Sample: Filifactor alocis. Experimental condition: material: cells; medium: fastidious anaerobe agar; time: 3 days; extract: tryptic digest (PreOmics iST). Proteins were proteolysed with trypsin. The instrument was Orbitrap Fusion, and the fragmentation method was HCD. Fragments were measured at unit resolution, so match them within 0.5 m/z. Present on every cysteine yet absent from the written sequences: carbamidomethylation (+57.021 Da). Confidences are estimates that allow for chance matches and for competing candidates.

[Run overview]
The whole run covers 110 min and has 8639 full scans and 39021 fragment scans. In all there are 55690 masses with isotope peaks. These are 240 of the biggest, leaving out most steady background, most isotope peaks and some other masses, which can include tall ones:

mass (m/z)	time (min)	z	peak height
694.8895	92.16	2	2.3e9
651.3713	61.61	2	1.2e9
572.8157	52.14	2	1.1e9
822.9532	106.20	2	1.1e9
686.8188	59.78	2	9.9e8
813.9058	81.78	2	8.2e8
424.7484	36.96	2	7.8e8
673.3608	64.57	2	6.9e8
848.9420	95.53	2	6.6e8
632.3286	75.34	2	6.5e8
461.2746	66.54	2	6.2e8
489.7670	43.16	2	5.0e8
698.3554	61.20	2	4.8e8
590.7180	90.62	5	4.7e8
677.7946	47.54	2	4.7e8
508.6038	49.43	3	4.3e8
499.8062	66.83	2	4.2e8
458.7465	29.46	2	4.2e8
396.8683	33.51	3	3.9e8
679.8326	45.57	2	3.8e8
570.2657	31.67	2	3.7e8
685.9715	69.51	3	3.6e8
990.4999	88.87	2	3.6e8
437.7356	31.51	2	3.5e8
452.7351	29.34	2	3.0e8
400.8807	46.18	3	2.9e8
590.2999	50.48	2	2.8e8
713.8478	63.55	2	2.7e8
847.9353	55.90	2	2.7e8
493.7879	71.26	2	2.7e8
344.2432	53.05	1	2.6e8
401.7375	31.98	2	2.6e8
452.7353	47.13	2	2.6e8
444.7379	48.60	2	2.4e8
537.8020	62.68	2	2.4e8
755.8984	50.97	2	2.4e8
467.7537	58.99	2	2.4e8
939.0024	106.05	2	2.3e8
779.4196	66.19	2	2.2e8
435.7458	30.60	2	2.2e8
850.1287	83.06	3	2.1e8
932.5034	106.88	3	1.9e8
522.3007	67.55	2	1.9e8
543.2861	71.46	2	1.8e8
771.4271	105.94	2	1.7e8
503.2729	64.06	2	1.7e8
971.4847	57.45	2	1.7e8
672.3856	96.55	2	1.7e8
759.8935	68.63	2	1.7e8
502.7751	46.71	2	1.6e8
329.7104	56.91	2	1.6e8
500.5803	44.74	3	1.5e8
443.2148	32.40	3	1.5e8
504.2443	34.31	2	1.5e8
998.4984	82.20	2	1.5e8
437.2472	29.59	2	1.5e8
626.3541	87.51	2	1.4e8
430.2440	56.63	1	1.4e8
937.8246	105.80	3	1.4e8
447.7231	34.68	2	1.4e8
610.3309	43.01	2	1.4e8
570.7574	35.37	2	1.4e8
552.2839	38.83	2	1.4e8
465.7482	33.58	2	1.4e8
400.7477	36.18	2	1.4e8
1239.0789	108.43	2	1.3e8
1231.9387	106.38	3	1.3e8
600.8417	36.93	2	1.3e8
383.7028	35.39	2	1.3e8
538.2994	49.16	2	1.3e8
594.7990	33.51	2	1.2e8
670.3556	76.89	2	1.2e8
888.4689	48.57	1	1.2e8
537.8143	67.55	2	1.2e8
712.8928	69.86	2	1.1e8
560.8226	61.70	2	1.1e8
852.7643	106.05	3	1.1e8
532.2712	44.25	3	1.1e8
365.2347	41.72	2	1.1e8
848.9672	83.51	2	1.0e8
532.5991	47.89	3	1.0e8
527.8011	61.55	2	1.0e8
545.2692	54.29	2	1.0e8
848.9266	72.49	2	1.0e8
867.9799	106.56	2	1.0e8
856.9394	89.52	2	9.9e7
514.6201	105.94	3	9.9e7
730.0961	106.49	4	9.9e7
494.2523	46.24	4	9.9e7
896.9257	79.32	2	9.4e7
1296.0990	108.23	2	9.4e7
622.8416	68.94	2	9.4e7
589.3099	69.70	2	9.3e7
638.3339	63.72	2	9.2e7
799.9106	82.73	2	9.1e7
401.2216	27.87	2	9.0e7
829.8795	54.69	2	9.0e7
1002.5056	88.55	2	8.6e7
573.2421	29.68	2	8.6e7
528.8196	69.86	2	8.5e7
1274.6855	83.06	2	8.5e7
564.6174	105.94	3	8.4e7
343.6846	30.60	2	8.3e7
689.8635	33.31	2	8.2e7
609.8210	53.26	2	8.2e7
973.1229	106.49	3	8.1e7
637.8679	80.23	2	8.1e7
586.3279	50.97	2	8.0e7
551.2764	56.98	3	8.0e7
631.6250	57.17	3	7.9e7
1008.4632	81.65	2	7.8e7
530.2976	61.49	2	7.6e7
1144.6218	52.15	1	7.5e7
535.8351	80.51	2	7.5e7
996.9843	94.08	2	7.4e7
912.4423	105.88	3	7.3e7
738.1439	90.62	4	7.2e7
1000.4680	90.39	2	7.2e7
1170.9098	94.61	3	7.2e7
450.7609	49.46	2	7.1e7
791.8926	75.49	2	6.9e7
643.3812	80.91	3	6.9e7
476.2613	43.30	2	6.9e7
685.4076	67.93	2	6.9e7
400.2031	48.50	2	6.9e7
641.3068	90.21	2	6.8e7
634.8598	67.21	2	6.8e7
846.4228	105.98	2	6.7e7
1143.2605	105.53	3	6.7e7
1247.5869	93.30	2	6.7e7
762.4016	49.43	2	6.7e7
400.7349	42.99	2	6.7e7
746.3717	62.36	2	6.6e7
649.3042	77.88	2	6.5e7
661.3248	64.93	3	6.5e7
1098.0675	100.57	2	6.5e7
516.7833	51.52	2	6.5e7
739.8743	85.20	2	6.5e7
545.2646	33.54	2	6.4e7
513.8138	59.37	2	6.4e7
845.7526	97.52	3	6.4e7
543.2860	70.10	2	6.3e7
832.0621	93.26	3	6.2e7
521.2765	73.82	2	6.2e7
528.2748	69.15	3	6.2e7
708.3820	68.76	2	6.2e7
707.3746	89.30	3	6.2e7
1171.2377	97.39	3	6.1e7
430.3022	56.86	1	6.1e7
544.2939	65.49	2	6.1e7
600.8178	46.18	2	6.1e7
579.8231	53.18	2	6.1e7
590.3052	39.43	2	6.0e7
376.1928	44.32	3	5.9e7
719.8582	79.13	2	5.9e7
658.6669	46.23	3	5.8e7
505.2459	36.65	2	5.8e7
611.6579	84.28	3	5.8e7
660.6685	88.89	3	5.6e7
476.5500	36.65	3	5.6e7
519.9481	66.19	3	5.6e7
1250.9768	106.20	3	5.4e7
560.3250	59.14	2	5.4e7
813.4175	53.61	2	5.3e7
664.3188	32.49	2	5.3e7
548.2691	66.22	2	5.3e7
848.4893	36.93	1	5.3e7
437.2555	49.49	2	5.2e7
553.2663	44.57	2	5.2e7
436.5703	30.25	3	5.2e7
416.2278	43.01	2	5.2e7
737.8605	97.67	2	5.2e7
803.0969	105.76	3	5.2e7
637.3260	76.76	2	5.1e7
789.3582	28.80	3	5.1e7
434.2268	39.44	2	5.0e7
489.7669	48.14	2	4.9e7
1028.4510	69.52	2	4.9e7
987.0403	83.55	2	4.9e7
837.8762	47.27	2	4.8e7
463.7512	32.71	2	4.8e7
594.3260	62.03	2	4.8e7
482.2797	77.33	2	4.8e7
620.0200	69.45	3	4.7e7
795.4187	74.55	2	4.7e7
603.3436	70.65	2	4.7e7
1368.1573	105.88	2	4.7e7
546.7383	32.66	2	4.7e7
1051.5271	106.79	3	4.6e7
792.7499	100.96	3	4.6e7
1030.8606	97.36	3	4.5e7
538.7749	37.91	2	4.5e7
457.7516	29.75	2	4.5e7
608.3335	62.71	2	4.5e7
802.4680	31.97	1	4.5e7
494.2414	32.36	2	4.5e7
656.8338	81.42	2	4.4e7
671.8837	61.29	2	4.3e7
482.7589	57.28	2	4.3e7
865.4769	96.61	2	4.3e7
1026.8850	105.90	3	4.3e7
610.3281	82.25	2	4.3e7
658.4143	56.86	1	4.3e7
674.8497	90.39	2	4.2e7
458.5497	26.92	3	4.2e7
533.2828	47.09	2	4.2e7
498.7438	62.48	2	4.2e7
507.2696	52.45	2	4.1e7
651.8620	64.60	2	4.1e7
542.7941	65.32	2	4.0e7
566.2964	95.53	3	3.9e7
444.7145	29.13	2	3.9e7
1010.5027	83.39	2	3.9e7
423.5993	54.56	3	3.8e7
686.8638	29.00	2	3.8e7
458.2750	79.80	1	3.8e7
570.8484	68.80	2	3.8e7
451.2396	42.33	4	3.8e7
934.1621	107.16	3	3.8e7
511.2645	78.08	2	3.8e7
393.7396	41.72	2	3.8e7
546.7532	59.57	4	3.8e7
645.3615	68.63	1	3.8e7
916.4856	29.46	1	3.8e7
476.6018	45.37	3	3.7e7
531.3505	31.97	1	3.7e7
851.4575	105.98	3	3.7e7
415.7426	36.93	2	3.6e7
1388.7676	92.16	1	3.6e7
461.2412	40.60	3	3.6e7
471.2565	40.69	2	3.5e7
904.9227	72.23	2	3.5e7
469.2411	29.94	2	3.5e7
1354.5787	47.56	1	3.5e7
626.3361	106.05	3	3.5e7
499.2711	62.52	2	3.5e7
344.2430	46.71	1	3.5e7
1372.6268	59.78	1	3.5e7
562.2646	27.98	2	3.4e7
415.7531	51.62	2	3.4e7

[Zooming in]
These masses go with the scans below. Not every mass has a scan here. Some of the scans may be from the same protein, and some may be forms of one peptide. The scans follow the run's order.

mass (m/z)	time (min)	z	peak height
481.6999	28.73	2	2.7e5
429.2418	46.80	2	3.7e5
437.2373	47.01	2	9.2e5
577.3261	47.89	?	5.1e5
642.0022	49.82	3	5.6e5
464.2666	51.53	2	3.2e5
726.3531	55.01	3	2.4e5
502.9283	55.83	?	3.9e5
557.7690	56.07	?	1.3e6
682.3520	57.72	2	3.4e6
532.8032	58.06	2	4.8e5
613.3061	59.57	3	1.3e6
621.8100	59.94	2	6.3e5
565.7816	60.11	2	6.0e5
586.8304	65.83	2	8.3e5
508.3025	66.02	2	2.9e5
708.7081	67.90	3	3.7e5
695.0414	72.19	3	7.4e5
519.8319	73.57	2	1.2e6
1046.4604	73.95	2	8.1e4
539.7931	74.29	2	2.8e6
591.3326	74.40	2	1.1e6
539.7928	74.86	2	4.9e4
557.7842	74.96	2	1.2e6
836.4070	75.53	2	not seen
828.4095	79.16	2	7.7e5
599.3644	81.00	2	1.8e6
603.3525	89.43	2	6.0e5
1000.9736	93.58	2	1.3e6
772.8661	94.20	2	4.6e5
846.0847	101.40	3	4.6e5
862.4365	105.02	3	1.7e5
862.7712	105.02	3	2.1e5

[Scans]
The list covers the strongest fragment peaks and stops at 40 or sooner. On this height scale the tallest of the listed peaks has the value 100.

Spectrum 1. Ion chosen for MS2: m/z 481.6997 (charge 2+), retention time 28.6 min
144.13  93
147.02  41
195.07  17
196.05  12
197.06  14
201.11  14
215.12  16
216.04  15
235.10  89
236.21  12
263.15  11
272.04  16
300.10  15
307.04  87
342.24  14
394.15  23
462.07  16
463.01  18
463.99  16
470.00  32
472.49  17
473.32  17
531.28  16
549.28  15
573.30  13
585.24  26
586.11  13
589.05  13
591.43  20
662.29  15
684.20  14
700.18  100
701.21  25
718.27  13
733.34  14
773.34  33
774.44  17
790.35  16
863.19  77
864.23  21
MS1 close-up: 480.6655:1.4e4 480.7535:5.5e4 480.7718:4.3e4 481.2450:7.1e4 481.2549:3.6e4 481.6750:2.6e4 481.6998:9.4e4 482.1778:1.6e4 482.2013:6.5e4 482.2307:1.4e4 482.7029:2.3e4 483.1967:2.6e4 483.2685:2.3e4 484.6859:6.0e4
Call: VYDDYCK
Confidence: confident, 99%
Source protein: Pyruvate carboxylase (pyc, D6GSB6)
Matched peaks:
y1: 147.02
y2: 307.04
y3: 470.00
y4: 585.24
y5: 700.18
y6: 863.19
b2: 263.15
a2: 235.10
parent-H2O^2: 472.49
y4 isotope: 586.11
y5 isotope: 701.21
y6 isotope: 864.23

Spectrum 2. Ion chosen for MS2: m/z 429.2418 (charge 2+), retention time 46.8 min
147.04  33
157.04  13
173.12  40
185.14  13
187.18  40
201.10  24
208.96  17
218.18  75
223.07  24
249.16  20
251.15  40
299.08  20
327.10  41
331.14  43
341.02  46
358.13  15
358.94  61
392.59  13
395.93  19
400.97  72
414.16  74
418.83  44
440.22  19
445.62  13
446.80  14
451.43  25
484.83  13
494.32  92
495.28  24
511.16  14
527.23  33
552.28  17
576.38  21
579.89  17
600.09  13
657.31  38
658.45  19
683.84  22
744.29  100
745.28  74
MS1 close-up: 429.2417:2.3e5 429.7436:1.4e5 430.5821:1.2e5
Call: ISYYLAK
Confidence: confident, 99%
Source protein: Trk system potassium uptake protein TrkA (trkA, D6GSY3)
Matched peaks:
y1: 147.04
y2: 218.18
y3: 331.14
y4: 494.32
y5: 657.31
y6: 744.29
b2: 201.10
b4: 527.23
a2: 173.12
y4 isotope: 495.28
y5 isotope: 658.45

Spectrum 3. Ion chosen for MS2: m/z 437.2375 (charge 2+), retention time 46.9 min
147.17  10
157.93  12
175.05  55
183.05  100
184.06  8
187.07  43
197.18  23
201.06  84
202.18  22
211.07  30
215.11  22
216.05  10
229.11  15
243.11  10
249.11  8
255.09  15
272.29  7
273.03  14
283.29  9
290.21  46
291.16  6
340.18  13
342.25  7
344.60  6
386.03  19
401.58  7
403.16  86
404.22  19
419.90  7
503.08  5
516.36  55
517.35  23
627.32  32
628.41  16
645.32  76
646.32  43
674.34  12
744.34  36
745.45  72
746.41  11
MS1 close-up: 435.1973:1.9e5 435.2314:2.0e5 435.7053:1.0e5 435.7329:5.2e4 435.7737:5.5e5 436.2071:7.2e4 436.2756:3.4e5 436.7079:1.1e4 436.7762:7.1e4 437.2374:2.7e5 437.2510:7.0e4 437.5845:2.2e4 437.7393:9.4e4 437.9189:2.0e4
Call: EVEILDR
Confidence: confident, 98%
Source protein: Pyruvate carboxylase (pyc, D6GSB6)
Matched peaks:
y1: 175.05
y2: 290.21
y3: 403.16
y4: 516.36
y5: 645.32
y6: 744.34
b2: 229.11
y2-NH3: 273.03
b2-H2O: 211.07
b3-H2O: 340.18
a2: 201.06
y3 isotope: 404.22
y4 isotope: 517.35
y5 isotope: 646.32

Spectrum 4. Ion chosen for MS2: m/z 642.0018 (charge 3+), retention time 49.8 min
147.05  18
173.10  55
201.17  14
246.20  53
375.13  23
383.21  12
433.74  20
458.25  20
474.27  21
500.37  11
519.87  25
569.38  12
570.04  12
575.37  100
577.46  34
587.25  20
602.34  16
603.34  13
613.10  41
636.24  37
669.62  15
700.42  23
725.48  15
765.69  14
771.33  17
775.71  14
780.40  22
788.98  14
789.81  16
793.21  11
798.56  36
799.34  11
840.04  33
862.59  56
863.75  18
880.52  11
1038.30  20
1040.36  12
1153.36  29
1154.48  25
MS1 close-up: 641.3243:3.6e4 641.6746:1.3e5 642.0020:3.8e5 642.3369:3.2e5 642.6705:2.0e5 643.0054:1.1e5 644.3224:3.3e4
Call: no peptide assigned

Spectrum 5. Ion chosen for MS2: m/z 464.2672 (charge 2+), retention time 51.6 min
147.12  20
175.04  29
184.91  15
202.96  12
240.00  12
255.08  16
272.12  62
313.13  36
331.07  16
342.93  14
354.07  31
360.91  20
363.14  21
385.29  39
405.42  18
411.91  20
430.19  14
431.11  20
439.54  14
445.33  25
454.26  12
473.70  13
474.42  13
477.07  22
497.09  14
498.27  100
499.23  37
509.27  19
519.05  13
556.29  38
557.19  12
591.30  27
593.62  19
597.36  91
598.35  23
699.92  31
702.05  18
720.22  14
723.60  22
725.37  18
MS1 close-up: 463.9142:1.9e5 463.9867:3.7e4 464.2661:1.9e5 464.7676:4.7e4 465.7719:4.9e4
Call: DSQVLIPR
Confidence: confident, 99%
Source protein: Trk system potassium uptake protein TrkA (trkA, D6GSY3)
Matched peaks:
y2: 272.12
y3: 385.29
y4: 498.27
y5: 597.36
y6: 725.37
y6^2: 363.14
b2: 202.96
b3: 331.07
b4: 430.19
y2-NH3: 255.08
b2-H2O: 184.91
b3-H2O: 313.13
y1 or a2: 175.04
y4 isotope: 499.23
y5 isotope: 598.35

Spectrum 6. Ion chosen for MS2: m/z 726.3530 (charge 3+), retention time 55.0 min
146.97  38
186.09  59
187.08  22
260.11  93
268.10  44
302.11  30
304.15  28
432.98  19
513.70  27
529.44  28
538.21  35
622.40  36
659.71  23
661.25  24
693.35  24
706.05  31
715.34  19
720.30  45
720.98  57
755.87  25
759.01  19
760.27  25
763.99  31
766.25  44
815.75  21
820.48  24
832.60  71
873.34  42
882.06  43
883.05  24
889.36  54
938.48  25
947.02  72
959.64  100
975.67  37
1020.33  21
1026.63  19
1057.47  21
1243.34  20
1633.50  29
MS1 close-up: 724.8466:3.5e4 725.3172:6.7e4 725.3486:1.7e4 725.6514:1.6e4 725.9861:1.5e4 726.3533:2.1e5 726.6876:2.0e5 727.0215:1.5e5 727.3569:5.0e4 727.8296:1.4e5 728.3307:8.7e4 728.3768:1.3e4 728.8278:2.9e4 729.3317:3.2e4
Call: EATIVHNDGTLHEVLDEER
Confidence: confident, 99%
Source protein: Trk system potassium uptake protein TrkA (trkA, D6GSY3)
Matched peaks:
y2: 304.15
y3: 432.98
y5: 661.25
y6: 760.27
y7: 889.36
y8: 1026.63
y8^2: 513.70
y13^2: 763.99
y14^2: 832.60
y15^2: 882.06
y16^2: 938.48
y17^3: 659.71
b3: 302.11
b14^2: 759.01
b15^2: 815.75
b16^2: 873.34
b10-H2O: 1020.33
parent-H2O^3: 720.30

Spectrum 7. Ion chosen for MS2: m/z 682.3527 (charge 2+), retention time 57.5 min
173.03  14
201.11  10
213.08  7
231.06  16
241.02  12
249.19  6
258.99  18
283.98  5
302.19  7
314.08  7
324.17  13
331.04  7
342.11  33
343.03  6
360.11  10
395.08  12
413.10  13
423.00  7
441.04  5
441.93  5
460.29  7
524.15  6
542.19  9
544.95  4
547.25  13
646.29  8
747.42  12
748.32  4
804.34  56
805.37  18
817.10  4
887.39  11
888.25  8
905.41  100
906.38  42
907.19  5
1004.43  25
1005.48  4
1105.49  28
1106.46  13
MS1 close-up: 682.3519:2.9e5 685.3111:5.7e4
Call: EETVTGTVSELAK
Confidence: confident, 99%
Source protein: Uncharacterized protein (HMPREF0389_00374, D6GS18)
Matched peaks:
y3: 331.04
y4: 460.29
y5: 547.25
y6: 646.29
y6^2: 324.17
y7: 747.42
y8: 804.34
y9: 905.41
y10: 1004.43
y11: 1105.49
b2: 258.99
b3: 360.11
y2-NH3: 201.11
y3-NH3: 314.08
y9-H2O: 887.39
b2-H2O: 241.02
b3-H2O: 342.11
b4-H2O: 441.04
b5-H2O: 542.19
a2: 231.06
y7 isotope: 748.32
y8 isotope: 805.37
y9-H2O isotope: 888.25
y9 isotope: 906.38
y11 isotope: 1106.46

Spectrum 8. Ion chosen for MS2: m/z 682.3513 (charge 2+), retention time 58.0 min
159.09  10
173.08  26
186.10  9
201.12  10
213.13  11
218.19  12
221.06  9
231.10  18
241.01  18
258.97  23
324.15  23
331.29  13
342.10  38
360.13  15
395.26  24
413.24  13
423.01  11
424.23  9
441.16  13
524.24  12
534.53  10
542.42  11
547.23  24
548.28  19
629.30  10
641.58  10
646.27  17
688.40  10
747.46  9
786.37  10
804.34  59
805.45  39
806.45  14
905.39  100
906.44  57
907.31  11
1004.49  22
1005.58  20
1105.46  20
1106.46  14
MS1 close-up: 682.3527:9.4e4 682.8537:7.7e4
The same precursor as scan 7 and at about the same time. Recurring here: scan 7's y5, y6, y6^2, y7, y8, y9, y10 and y11.
Call: EETVTGTVSELAK
Confidence: confident, 99%
Source protein: Uncharacterized protein (HMPREF0389_00374, D6GS18)
Matched peaks:
y2: 218.19
y3: 331.29
y5: 547.23
y6: 646.27
y6^2: 324.15
y7: 747.46
y8: 804.34
y9: 905.39
y10: 1004.49
y11: 1105.46
b2: 258.97
b3: 360.13
y2-NH3: 201.12
y6-NH3: 629.30
y8-H2O: 786.37
b2-H2O: 241.01
b3-H2O: 342.10
b4-H2O: 441.16
a2: 231.10
y8 isotope: 805.45
y9 isotope: 906.44
y11 isotope: 1106.46

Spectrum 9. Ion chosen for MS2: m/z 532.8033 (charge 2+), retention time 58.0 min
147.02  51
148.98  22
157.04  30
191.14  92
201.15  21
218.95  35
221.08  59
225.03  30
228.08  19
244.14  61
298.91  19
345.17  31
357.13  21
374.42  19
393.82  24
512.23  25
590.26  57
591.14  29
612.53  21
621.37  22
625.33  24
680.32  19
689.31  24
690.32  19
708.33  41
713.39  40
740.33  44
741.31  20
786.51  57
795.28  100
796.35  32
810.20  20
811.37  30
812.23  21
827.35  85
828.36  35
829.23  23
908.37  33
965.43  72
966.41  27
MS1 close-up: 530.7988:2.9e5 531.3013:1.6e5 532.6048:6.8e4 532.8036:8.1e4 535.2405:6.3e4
Call: VGLSSYITPK
Confidence: confident, 99%
Source protein: Trk system potassium uptake protein TrkA (trkA, D6GSY3)
Matched peaks:
y1: 147.02
y2: 244.14
y3: 345.17
y5: 621.37
y6: 708.33
y7: 795.28
y8: 908.37
y9: 965.43
b2: 157.04
b4: 357.13
y7 isotope: 796.35
y9 isotope: 966.41

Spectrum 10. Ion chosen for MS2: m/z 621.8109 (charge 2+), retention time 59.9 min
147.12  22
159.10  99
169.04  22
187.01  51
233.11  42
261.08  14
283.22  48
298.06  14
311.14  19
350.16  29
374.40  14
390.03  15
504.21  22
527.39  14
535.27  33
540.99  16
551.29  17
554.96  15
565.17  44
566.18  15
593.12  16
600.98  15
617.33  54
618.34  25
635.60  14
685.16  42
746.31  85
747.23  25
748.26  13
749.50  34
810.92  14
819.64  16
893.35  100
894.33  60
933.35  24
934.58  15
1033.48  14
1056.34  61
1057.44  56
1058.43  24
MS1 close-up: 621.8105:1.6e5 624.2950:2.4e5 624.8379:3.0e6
Call: SVYFELNGSAR
Confidence: confident, 99%
Source protein: Pyruvate carboxylase (pyc, D6GSB6)
Matched peaks:
y4: 390.03
y5: 504.21
y6: 617.33
y7: 746.31
y8: 893.35
y9: 1056.34
b2: 187.01
b3: 350.16
b2-H2O: 169.04
a2: 159.10
y6 isotope: 618.34
y7 isotope: 747.23
y8 isotope: 894.33

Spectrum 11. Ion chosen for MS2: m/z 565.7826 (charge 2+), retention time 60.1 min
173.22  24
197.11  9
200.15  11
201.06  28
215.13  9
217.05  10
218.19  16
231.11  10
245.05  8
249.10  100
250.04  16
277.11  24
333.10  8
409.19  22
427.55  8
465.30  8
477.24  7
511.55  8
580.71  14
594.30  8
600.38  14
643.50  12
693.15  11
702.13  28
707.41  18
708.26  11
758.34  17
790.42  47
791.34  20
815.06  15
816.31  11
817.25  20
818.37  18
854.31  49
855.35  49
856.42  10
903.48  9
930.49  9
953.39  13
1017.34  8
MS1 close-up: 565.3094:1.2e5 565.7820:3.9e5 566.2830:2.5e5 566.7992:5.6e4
Call: LYFNM[Oxidation]LDAK
Confidence: confident, 99%
Source protein: Uncharacterized protein (HMPREF0389_00374, D6GS18)
Matched peaks:
y2: 218.19
y3: 333.10
y6: 707.41
y7: 854.31
y7^2: 427.55
y8: 1017.34
b2: 277.11
y2-H2O: 200.15
y2-NH3: 201.06
a2: 249.10

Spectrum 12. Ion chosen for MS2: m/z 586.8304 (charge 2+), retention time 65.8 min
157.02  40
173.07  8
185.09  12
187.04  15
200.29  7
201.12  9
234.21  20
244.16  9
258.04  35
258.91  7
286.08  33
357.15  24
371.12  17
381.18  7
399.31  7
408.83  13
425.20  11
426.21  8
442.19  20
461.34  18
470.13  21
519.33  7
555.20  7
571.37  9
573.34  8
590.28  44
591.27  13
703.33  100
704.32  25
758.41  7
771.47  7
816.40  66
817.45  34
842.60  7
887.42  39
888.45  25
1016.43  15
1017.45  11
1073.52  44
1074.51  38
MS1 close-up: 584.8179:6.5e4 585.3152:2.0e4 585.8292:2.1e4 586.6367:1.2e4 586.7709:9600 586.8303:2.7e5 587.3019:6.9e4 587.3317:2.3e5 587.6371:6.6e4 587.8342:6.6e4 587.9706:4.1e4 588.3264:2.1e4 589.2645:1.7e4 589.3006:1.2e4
Call: VGEALIENLSK
Confidence: confident, 99%
Source protein: Trk system potassium uptake protein TrkA (trkA, D6GSY3)
Matched peaks:
y2: 234.21
y4: 461.34
y5: 590.28
y6: 703.33
y7: 816.40
y7^2: 408.83
y8: 887.42
y9: 1016.43
y10: 1073.52
b2: 157.02
b3: 286.08
b4: 357.15
b5: 470.13
a3: 258.04
a5: 442.19
a6: 555.20
y5 isotope: 591.27
y6 isotope: 704.32
y7 isotope: 817.45
y8 isotope: 888.45
y9 isotope: 1017.45
y10 isotope: 1074.51

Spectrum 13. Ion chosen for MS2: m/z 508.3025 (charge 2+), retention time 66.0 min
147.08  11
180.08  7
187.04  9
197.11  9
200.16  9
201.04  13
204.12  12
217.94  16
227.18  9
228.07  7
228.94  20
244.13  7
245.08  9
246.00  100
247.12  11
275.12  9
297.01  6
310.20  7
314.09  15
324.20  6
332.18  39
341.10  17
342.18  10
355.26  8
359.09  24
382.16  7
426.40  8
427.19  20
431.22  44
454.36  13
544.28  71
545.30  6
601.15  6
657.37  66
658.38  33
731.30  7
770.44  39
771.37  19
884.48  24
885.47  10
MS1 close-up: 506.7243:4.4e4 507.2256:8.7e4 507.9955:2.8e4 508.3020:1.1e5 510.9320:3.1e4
Call: MNILIVGAGK
Confidence: confident, 99%
Source protein: Trk system potassium uptake protein TrkA (trkA, D6GSY3)
Matched peaks:
y1: 147.08
y2: 204.12
y3: 275.12
y4: 332.18
y5: 431.22
y6: 544.28
y7: 657.37
y8: 770.44
y9: 884.48
b2: 246.00
b3: 359.09
y2-NH3: 187.04
y4-H2O: 314.09
b2-NH3: 228.94
b3-H2O: 341.10
a2: 217.94
y6 isotope: 545.30
y7 isotope: 658.38
y8 isotope: 771.37
y9 isotope: 885.47

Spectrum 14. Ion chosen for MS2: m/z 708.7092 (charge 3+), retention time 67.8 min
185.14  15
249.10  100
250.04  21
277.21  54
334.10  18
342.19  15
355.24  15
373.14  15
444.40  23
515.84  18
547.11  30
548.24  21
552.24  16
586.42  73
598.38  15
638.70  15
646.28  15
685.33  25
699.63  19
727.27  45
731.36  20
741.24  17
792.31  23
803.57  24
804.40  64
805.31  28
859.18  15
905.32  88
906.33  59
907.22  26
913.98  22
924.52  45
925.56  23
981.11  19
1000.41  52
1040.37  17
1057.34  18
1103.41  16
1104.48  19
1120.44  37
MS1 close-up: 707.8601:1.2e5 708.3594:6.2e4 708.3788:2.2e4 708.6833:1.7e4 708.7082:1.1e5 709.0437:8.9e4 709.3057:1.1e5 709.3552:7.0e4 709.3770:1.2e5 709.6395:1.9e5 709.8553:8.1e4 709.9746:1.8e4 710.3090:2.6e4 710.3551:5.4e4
Relative to scan 7, the neutral mass is about 760.41 Da heavier. The peaks in common include scan 7's y5, y6, y8 and y9. Shifted by that mass: that scan's b3 to 1120.44 (b9 here).
Call: YLLENKEETVTGTVSELAK
Confidence: probable, 90%
Source protein: Uncharacterized protein (HMPREF0389_00374, D6GS18)
Matched peaks:
y5: 547.11
y6: 646.28
y8: 804.40
y9: 905.32
y15^2: 803.57
y17^2: 924.52
y18^2: 981.11
b2: 277.21
b9: 1120.44
a2: 249.10
y8 isotope: 805.31
y9 isotope: 906.33

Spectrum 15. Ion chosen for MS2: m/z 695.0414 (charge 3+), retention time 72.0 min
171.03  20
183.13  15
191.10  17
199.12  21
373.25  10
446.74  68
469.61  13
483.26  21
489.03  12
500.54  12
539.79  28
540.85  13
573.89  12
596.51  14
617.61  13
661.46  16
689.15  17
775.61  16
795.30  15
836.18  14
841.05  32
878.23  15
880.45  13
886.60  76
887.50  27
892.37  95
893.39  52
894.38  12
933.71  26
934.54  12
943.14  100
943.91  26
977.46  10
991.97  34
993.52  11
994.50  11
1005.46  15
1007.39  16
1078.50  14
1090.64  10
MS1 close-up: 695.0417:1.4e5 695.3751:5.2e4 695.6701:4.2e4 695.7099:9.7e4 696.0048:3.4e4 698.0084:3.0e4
Call: TPLTERPGLLLPEENFEK
Confidence: probable, 90%
Source protein: Pyruvate carboxylase (pyc, D6GSB6)
Matched peaks:
y6: 795.30
y7: 892.37
y7^2: 446.74
y8: 1005.46
y14^2: 836.18
y15^2: 886.60
y16^2: 943.14
y17^2: 991.97
y17^3: 661.46
b2: 199.12
b9^2: 483.26
b10: 1078.50
b10^2: 539.79
b11^2: 596.51
a2: 171.03
parent-H2O^3: 689.15
y7 isotope: 893.39

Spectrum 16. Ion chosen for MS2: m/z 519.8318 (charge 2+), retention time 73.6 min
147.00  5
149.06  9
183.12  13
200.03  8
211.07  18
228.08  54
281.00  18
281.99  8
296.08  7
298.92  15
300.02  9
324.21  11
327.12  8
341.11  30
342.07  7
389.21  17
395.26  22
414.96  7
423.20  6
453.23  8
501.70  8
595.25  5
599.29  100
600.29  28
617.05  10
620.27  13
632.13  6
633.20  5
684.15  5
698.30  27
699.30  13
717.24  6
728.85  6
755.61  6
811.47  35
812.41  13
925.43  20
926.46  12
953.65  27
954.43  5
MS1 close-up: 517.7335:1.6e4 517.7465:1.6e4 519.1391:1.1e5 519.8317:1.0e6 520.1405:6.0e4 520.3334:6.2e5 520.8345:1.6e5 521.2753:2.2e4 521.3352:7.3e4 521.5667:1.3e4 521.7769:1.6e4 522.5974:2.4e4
Call: INLVPIIEK
Confidence: confident, 99%
Source protein: Trk system potassium uptake protein TrkA (trkA, D6GSY3)
Matched peaks:
y1: 147.00
y3: 389.21
y5: 599.29
y6: 698.30
y7: 811.47
y8: 925.43
b2: 228.08
b3: 341.11
b2-NH3: 211.07
b3-NH3: 324.21
b4-NH3: 423.20
a2: 200.03
y5 isotope: 600.29
y6 isotope: 699.30
y7 isotope: 812.41
y8 isotope: 926.46

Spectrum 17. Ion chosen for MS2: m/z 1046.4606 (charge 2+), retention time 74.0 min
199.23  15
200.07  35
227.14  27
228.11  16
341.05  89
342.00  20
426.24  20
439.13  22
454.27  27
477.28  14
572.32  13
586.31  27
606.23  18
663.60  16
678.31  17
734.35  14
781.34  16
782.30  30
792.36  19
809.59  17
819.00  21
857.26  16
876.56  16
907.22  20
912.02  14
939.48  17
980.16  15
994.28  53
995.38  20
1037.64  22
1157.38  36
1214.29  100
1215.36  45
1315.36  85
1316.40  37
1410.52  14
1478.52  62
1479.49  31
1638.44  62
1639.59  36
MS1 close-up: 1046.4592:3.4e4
Call: LLNICYTGYSDADENGMR
Confidence: confident, 99%
Source protein: Pyruvate carboxylase (pyc, D6GSB6)
Matched peaks:
y4: 477.28
y5: 606.23
y7: 792.36
y8: 907.22
y9: 994.28
y10: 1157.38
y11: 1214.29
y12: 1315.36
y13: 1478.52
y14: 1638.44
y15^2: 876.56
b2: 227.14
b3: 341.05
b4: 454.27
a2: 199.23
a4: 426.24
a5: 586.31
parent-H2O^2: 1037.64
y9 isotope: 995.38
y11 isotope: 1215.36
y12 isotope: 1316.40
y13 isotope: 1479.49
y14 isotope: 1639.59

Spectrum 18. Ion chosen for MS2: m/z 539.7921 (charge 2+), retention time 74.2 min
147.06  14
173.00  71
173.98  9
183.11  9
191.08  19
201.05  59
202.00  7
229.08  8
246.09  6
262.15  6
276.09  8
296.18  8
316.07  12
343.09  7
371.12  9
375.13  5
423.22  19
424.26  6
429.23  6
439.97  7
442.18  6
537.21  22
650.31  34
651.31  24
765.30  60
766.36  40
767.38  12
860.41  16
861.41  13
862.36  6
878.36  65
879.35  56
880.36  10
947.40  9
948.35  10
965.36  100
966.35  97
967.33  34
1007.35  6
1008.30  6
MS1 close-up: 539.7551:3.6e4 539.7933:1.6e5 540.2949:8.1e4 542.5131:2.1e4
Call: ISLDLNFEK
Confidence: confident, 99%
Source protein: Uncharacterized protein (HMPREF0389_00374, D6GS18)
Matched peaks:
y1: 147.06
y2: 276.09
y3: 423.22
y4: 537.21
y5: 650.31
y6: 765.30
y7: 878.36
y7^2: 439.97
y8: 965.36
b2: 201.05
b4: 429.23
y7-H2O: 860.41
y8-H2O: 947.40
y8-NH3: 948.35
b2-H2O: 183.11
b3-H2O: 296.18
a2: 173.00
y3 isotope: 424.26

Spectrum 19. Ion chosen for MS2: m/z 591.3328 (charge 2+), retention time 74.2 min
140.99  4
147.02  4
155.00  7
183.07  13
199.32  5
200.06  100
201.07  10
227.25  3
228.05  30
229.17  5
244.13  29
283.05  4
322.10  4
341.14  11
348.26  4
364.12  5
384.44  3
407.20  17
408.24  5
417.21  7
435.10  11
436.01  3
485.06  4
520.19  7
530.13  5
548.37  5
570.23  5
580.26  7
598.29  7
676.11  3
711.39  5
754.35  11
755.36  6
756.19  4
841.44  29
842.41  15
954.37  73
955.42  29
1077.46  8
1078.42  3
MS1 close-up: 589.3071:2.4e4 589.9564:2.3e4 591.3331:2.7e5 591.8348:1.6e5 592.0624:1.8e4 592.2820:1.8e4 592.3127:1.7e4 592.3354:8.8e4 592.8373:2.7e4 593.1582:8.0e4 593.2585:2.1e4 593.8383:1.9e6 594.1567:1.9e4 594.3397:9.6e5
Call: NILSYALYPK
Confidence: confident, 99%
Source protein: Pyruvate carboxylase (pyc, D6GSB6)
Matched peaks:
y1: 147.02
y2: 244.13
y3: 407.20
y4: 520.19
y6: 754.35
y7: 841.44
y8: 954.37
b2: 228.05
b3: 341.14
a2: 200.06
y3 isotope: 408.24
y6 isotope: 755.36
y7 isotope: 842.41
y8 isotope: 955.42

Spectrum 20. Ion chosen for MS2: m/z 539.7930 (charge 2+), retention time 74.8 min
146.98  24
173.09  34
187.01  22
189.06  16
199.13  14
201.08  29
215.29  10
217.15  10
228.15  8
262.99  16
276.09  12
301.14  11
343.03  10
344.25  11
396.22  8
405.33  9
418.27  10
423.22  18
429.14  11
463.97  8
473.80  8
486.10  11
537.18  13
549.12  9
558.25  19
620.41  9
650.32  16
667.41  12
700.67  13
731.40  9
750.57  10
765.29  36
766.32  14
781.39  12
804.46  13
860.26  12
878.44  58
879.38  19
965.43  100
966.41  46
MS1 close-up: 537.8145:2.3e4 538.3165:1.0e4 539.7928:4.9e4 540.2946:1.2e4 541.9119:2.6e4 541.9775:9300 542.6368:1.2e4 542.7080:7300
The same precursor as scan 18. The peaks in common include that scan's y1, y2, y3, y4, y5, y6, y7 and y8.
Call: ISLDLNFEK
Confidence: confident, 99%
Source protein: Uncharacterized protein (HMPREF0389_00374, D6GS18)
Matched peaks:
y1: 146.98
y2: 276.09
y3: 423.22
y4: 537.18
y5: 650.32
y6: 765.29
y7: 878.44
y8: 965.43
b2: 201.08
b4: 429.14
a2: 173.09
y6 isotope: 766.32
y7 isotope: 879.38
y8 isotope: 966.41

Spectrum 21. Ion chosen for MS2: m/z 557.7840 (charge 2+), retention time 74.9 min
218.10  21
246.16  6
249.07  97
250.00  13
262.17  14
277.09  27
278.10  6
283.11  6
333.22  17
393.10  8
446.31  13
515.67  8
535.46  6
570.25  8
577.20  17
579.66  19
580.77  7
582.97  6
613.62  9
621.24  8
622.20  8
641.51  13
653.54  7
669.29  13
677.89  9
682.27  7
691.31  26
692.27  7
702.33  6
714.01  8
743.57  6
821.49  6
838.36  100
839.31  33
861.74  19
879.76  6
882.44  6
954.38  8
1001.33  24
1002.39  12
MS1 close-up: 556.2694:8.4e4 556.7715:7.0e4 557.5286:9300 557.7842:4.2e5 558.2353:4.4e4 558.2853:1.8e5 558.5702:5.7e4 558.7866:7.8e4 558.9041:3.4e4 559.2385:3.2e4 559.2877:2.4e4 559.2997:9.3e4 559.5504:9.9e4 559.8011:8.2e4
Relative to scan 11, this peptide measures about 16.00 Da lighter. The peaks in common include that scan's b2, y2 and y3. Moved by the same mass: scan 11's y6 to 691.31, y7 to 838.36, y8 to 1001.33.
Call: LYFNMLDAK
Confidence: confident, 99%
Source protein: Uncharacterized protein (HMPREF0389_00374, D6GS18)
Matched peaks:
y2: 218.10
y3: 333.22
y4: 446.31
y5: 577.20
y6: 691.31
y7: 838.36
y8: 1001.33
b2: 277.09
b5: 669.29
a2: 249.07
y6 isotope: 692.27
y7 isotope: 839.31
y8 isotope: 1002.39

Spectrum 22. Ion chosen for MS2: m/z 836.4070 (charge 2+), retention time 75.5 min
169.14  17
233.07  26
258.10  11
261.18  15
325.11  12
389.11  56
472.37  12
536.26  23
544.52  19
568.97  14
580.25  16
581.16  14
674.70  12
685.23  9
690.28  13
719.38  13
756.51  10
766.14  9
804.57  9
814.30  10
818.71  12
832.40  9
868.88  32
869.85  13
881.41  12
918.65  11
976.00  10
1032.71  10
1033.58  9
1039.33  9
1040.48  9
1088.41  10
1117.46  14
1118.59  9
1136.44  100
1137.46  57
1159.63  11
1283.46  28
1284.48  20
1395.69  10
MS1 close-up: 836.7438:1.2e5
Call: M[Oxidation]LQFPSASNVESFAK
Confidence: probable, 90%
Source protein: Trk system potassium uptake protein TrkA (trkA, D6GSY3)
Matched peaks:
y8: 881.41
y10: 1039.33
y11: 1136.44
y11^2: 568.97
y12: 1283.46
b2: 261.18
b3: 389.11
b4: 536.26
a2: 233.07
y11 isotope: 1137.46
y12 isotope: 1284.48

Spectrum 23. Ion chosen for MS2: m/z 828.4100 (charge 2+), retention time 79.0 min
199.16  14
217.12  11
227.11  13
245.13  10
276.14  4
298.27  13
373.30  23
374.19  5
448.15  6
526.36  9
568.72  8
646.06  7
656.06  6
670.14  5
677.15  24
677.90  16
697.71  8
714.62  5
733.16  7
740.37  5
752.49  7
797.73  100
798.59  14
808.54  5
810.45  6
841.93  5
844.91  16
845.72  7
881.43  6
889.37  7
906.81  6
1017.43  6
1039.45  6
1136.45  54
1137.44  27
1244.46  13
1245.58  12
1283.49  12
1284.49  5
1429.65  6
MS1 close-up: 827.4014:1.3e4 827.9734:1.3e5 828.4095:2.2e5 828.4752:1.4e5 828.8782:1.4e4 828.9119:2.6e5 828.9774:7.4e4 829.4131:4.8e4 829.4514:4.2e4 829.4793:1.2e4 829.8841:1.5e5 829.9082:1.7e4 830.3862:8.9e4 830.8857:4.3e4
Relative to scan 22, this peptide measures about 15.99 Da lighter. The peaks in common include that scan's y8, y10, y11, y11^2 and y12. Moved by the same mass: that scan's b2 to 245.13, b3 to 373.30.
Call: MLQFPSASNVESFAK
Confidence: probable, 90%
Source protein: Trk system potassium uptake protein TrkA (trkA, D6GSY3)
Matched peaks:
y8: 881.43
y10: 1039.45
y11: 1136.45
y11^2: 568.72
y12: 1283.49
b2: 245.13
b3: 373.30
b2-H2O: 227.11
a2: 217.12
b3 isotope: 374.19
y11 isotope: 1137.44
y12 isotope: 1284.49

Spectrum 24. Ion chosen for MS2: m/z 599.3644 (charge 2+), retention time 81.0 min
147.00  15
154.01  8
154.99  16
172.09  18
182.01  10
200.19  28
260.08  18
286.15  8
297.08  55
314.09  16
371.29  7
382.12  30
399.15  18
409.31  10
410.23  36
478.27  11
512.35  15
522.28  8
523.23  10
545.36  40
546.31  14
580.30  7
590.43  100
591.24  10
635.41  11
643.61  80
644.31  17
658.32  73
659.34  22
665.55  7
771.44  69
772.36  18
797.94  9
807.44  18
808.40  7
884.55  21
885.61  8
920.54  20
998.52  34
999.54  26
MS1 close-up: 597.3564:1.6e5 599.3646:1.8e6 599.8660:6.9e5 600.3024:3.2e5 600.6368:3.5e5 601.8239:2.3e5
Call: QANLLLGDIIK
Confidence: confident, 99%
Source protein: Pyruvate carboxylase (pyc, D6GSB6)
Matched peaks:
y1: 147.00
y2: 260.08
y5: 545.36
y6: 658.32
y7: 771.44
y8: 884.55
y9: 998.52
b2: 200.19
b3: 314.09
b2-H2O: 182.01
b3-NH3: 297.08
b4-H2O: 409.31
b4-NH3: 410.23
b5-H2O: 522.28
b5-NH3: 523.23
b6-H2O: 635.41
b8-H2O: 807.44
b9-H2O: 920.54
a2: 172.09
a3: 286.15
a4: 399.15
parent-H2O^2: 590.43
y5 isotope: 546.31
y6 isotope: 659.34
y7 isotope: 772.36
y8 isotope: 885.61
y9 isotope: 999.54

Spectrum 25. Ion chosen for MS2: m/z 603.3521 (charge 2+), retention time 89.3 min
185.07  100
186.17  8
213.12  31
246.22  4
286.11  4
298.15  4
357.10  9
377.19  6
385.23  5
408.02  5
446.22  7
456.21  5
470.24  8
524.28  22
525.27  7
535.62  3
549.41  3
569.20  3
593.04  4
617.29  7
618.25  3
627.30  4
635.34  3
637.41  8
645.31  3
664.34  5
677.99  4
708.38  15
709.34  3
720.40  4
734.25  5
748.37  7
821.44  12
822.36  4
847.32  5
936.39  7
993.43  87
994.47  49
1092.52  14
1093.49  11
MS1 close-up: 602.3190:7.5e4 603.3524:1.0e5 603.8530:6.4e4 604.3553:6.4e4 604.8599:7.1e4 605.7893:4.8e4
Call: IVGDLAIFMVK
Confidence: confident, 99%
Source protein: Pyruvate carboxylase (pyc, D6GSB6)
Matched peaks:
y2: 246.22
y3: 377.19
y4: 524.28
y5: 637.41
y6: 708.38
y7: 821.44
y8: 936.39
y9: 993.43
y10: 1092.52
b2: 213.12
b4: 385.23
b6: 569.20
b7-H2O: 664.34
a2: 185.07
a4: 357.10
a5: 470.24
y4 isotope: 525.27
y6 isotope: 709.34
y7 isotope: 822.36
y9 isotope: 994.47
y10 isotope: 1093.49

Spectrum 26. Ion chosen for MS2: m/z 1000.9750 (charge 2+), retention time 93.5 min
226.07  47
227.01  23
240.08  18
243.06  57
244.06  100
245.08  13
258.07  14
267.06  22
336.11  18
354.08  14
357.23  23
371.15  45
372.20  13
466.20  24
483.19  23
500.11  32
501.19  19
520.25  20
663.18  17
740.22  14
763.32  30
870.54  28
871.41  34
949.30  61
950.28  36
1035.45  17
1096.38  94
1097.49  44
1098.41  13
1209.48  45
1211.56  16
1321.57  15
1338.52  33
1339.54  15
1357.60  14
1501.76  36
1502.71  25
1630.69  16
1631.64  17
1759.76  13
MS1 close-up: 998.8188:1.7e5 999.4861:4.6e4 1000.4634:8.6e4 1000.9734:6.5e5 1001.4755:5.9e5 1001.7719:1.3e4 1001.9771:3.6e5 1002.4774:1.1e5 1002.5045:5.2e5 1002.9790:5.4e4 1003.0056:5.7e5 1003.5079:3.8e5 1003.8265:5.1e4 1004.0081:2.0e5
Call: NQQEYELFWNEYLPK
Confidence: confident, 99%
Source protein: Uncharacterized protein (HMPREF0389_00374, D6GS18)
Matched peaks:
y2: 244.06
y3: 357.23
y4: 520.25
y6: 763.32
y7: 949.30
y8: 1096.38
y9: 1209.48
y10: 1338.52
y11: 1501.76
y12: 1630.69
b2: 243.06
b3: 371.15
b4: 500.11
b5: 663.18
y7-H2O^2: 466.20
y10-NH3: 1321.57
b3-NH3: 354.08
b4-NH3: 483.19
b8-NH3: 1035.45
y2-H2O or b2-NH3: 226.07
b3 isotope: 372.20
y7 isotope: 950.28
y8 isotope: 1097.49
y10 isotope: 1339.54
y11 isotope: 1502.71
y12 isotope: 1631.64

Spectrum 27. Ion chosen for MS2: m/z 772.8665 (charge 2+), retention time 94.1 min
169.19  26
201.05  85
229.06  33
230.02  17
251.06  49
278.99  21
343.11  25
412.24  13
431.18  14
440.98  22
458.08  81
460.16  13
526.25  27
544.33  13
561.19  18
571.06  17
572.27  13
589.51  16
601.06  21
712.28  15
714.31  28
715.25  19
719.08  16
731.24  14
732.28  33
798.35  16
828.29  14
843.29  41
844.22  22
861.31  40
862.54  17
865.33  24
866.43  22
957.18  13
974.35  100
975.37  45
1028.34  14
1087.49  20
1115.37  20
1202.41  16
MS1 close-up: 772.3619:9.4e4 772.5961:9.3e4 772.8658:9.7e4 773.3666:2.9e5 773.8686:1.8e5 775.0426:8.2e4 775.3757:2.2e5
Call: DLNDILEGNHYEL
Confidence: confident, 99%
Source protein: Trk system potassium uptake protein TrkA (trkA, D6GSY3)
Matched peaks:
y4: 561.19
y6: 732.28
y7: 861.31
y7^2: 431.18
y8: 974.35
y9: 1087.49
y9^2: 544.33
y10: 1202.41
b2: 229.06
b3: 343.11
b4: 458.08
y6-H2O: 714.31
b4-NH3: 440.98
a2: 201.05
y8 isotope: 975.37

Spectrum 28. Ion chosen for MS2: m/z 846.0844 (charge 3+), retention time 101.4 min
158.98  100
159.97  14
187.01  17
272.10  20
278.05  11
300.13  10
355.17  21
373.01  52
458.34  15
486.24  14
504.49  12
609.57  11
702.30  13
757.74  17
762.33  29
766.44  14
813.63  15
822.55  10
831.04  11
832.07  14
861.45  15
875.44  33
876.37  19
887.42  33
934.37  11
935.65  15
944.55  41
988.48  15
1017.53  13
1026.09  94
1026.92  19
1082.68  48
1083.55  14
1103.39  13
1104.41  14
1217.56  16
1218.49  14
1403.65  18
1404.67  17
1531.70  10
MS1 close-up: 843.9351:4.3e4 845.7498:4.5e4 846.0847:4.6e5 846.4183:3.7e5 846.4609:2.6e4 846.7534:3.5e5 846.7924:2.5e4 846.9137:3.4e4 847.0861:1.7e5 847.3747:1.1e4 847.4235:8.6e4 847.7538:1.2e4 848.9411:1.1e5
Call: ADWLYNLEQWNDILTEEQKK
Confidence: confident, 99%
Source protein: Uncharacterized protein (HMPREF0389_00374, D6GS18)
Matched peaks:
y6: 762.33
y7: 875.44
y8: 988.48
y9: 1103.39
y10: 1217.56
y10^2: 609.57
y11: 1403.65
y11^2: 702.30
y12: 1531.70
y12^2: 766.44
y13^2: 831.04
y14^2: 887.42
y15^2: 944.55
y16^2: 1026.09
y17^2: 1082.68
b2: 187.01
b3: 373.01
b4: 486.24
y15-H2O^2: 935.65
b3-H2O: 355.17
imm W: 158.98
y10 isotope: 1218.49
y11 isotope: 1404.67

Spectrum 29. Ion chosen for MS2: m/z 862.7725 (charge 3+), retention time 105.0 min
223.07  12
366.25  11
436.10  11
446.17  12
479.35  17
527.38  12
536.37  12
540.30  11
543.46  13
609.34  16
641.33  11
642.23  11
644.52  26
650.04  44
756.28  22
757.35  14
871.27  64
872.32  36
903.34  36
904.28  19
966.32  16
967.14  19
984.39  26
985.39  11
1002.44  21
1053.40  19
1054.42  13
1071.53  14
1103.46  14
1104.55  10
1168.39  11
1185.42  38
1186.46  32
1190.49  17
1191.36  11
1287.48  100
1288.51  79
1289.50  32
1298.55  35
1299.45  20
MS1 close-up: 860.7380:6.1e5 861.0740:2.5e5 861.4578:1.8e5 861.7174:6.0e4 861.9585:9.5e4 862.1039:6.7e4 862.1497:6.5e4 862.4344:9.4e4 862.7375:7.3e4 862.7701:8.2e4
Call: HIDLYNDISNLPSTVFFYGLEK with an M+1 precursor
Confidence: confident, 99%
Source protein: Pyruvate carboxylase (pyc, D6GSB6)
Matched peaks:
y4: 446.17
y5: 609.34
y7: 903.34
y8: 1002.44
y9: 1103.46
y10: 1190.49
y11: 1287.48
y11^2: 644.52
b7: 871.27
b7^2: 436.10
b8: 984.39
b9: 1071.53
b9^2: 536.37
b10: 1185.42
b11: 1298.55
b11^2: 650.04
b8-H2O: 966.32
b9-H2O: 1053.40
a2: 223.07
y6 or b6: 756.28
b10-NH3 or y20^2: 1168.39
b7 isotope: 872.32
y7 isotope: 904.28
y9 isotope: 1104.55
b10 isotope: 1186.46
y10 isotope: 1191.36
y11 isotope: 1288.51
b11 isotope: 1299.45

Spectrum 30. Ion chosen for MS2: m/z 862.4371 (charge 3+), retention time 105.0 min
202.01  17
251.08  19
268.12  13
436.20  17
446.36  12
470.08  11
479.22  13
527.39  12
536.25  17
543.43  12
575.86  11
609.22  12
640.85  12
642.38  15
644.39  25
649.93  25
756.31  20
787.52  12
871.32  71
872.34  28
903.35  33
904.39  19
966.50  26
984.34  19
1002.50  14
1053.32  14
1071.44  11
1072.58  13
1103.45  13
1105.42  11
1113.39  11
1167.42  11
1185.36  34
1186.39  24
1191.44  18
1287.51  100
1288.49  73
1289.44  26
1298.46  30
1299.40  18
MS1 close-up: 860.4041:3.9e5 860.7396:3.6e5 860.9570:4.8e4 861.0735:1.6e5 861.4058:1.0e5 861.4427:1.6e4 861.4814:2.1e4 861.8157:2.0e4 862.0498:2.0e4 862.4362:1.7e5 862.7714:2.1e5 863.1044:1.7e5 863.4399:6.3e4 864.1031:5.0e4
Call: HIDLYNDISNLPSTVFFYGLEK
Confidence: confident, 99%
Source protein: Pyruvate carboxylase (pyc, D6GSB6)
Matched peaks:
y5: 609.22
y7: 903.35
y8: 1002.50
y9: 1103.45
y11: 1287.51
y11^2: 644.39
b2: 251.08
b4: 479.22
b5: 642.38
b7: 871.32
b7^2: 436.20
b8: 984.34
b9: 1071.44
b9^2: 536.25
b10: 1185.36
b11: 1298.46
b11^2: 649.93
b10-H2O: 1167.42
b11-H2O^2: 640.85
y6 or b6: 756.31
b7 isotope: 872.34
y7 isotope: 904.39
b10 isotope: 1186.39
y11 isotope: 1288.49
b11 isotope: 1299.40

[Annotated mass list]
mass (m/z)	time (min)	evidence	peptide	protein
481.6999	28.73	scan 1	VYDDYCK	pyc
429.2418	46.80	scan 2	ISYYLAK	trkA
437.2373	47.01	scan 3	EVEILDR	pyc
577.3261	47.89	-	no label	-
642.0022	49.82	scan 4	no label	-
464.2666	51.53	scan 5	DSQVLIPR	trkA
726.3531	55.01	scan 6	EATIVHNDGTLHEVLDEER	trkA
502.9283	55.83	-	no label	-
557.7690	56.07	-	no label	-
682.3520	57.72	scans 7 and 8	EETVTGTVSELAK	Uncharacterized protein (D6GS18)
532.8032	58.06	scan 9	VGLSSYITPK	trkA
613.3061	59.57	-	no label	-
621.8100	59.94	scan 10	SVYFELNGSAR	pyc
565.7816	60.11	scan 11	LYFNM[Oxidation]LDAK	Uncharacterized protein (D6GS18)
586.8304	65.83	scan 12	VGEALIENLSK	trkA
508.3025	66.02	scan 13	MNILIVGAGK	trkA
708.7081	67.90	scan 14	YLLENKEETVTGTVSELAK	Uncharacterized protein (D6GS18)
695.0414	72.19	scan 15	TPLTERPGLLLPEENFEK	pyc
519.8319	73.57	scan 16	INLVPIIEK	trkA
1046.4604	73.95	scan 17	LLNICYTGYSDADENGMR	pyc
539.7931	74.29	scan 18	ISLDLNFEK	Uncharacterized protein (D6GS18)
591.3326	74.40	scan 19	NILSYALYPK	pyc
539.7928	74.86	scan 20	ISLDLNFEK	Uncharacterized protein (D6GS18)
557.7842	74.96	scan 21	LYFNMLDAK	Uncharacterized protein (D6GS18)
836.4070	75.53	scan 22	M[Oxidation]LQFPSASNVESFAK	trkA
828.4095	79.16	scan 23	MLQFPSASNVESFAK	trkA
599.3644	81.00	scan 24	QANLLLGDIIK	pyc
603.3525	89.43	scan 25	IVGDLAIFMVK	pyc
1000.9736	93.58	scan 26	NQQEYELFWNEYLPK	Uncharacterized protein (D6GS18)
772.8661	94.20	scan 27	DLNDILEGNHYEL	trkA
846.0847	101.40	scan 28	ADWLYNLEQWNDILTEEQKK	Uncharacterized protein (D6GS18)
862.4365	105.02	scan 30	HIDLYNDISNLPSTVFFYGLEK	pyc
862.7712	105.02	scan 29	HIDLYNDISNLPSTVFFYGLEK with an M+1 precursor	pyc

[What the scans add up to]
- Scans 1, 3, 10, 15, 17, 19, 24, 25, 29 and 30: 9 peptides of Pyruvate carboxylase (pyc, D6GSB6). These scans cover residues 860-870, 877-887, 936-953, 970-1008 and 1021-1056 of its 1142 residues.
- Scans 2, 5, 6, 9, 12, 13, 16, 22, 23 and 27: 9 peptides of Trk system potassium uptake protein TrkA (trkA, D6GSY3). These scans cover residues 1-21, 133-147, 187-194, 239-245, 273-291, 330-348 and 445-457 of its 457 residues.
- Scans 7, 8, 11, 14, 18, 20, 21, 26 and 28: 6 peptides of Uncharacterized protein (HMPREF0389_00374, D6GS18). These scans cover residues 16-30, 37-55 and 90-127 of its 165 residues.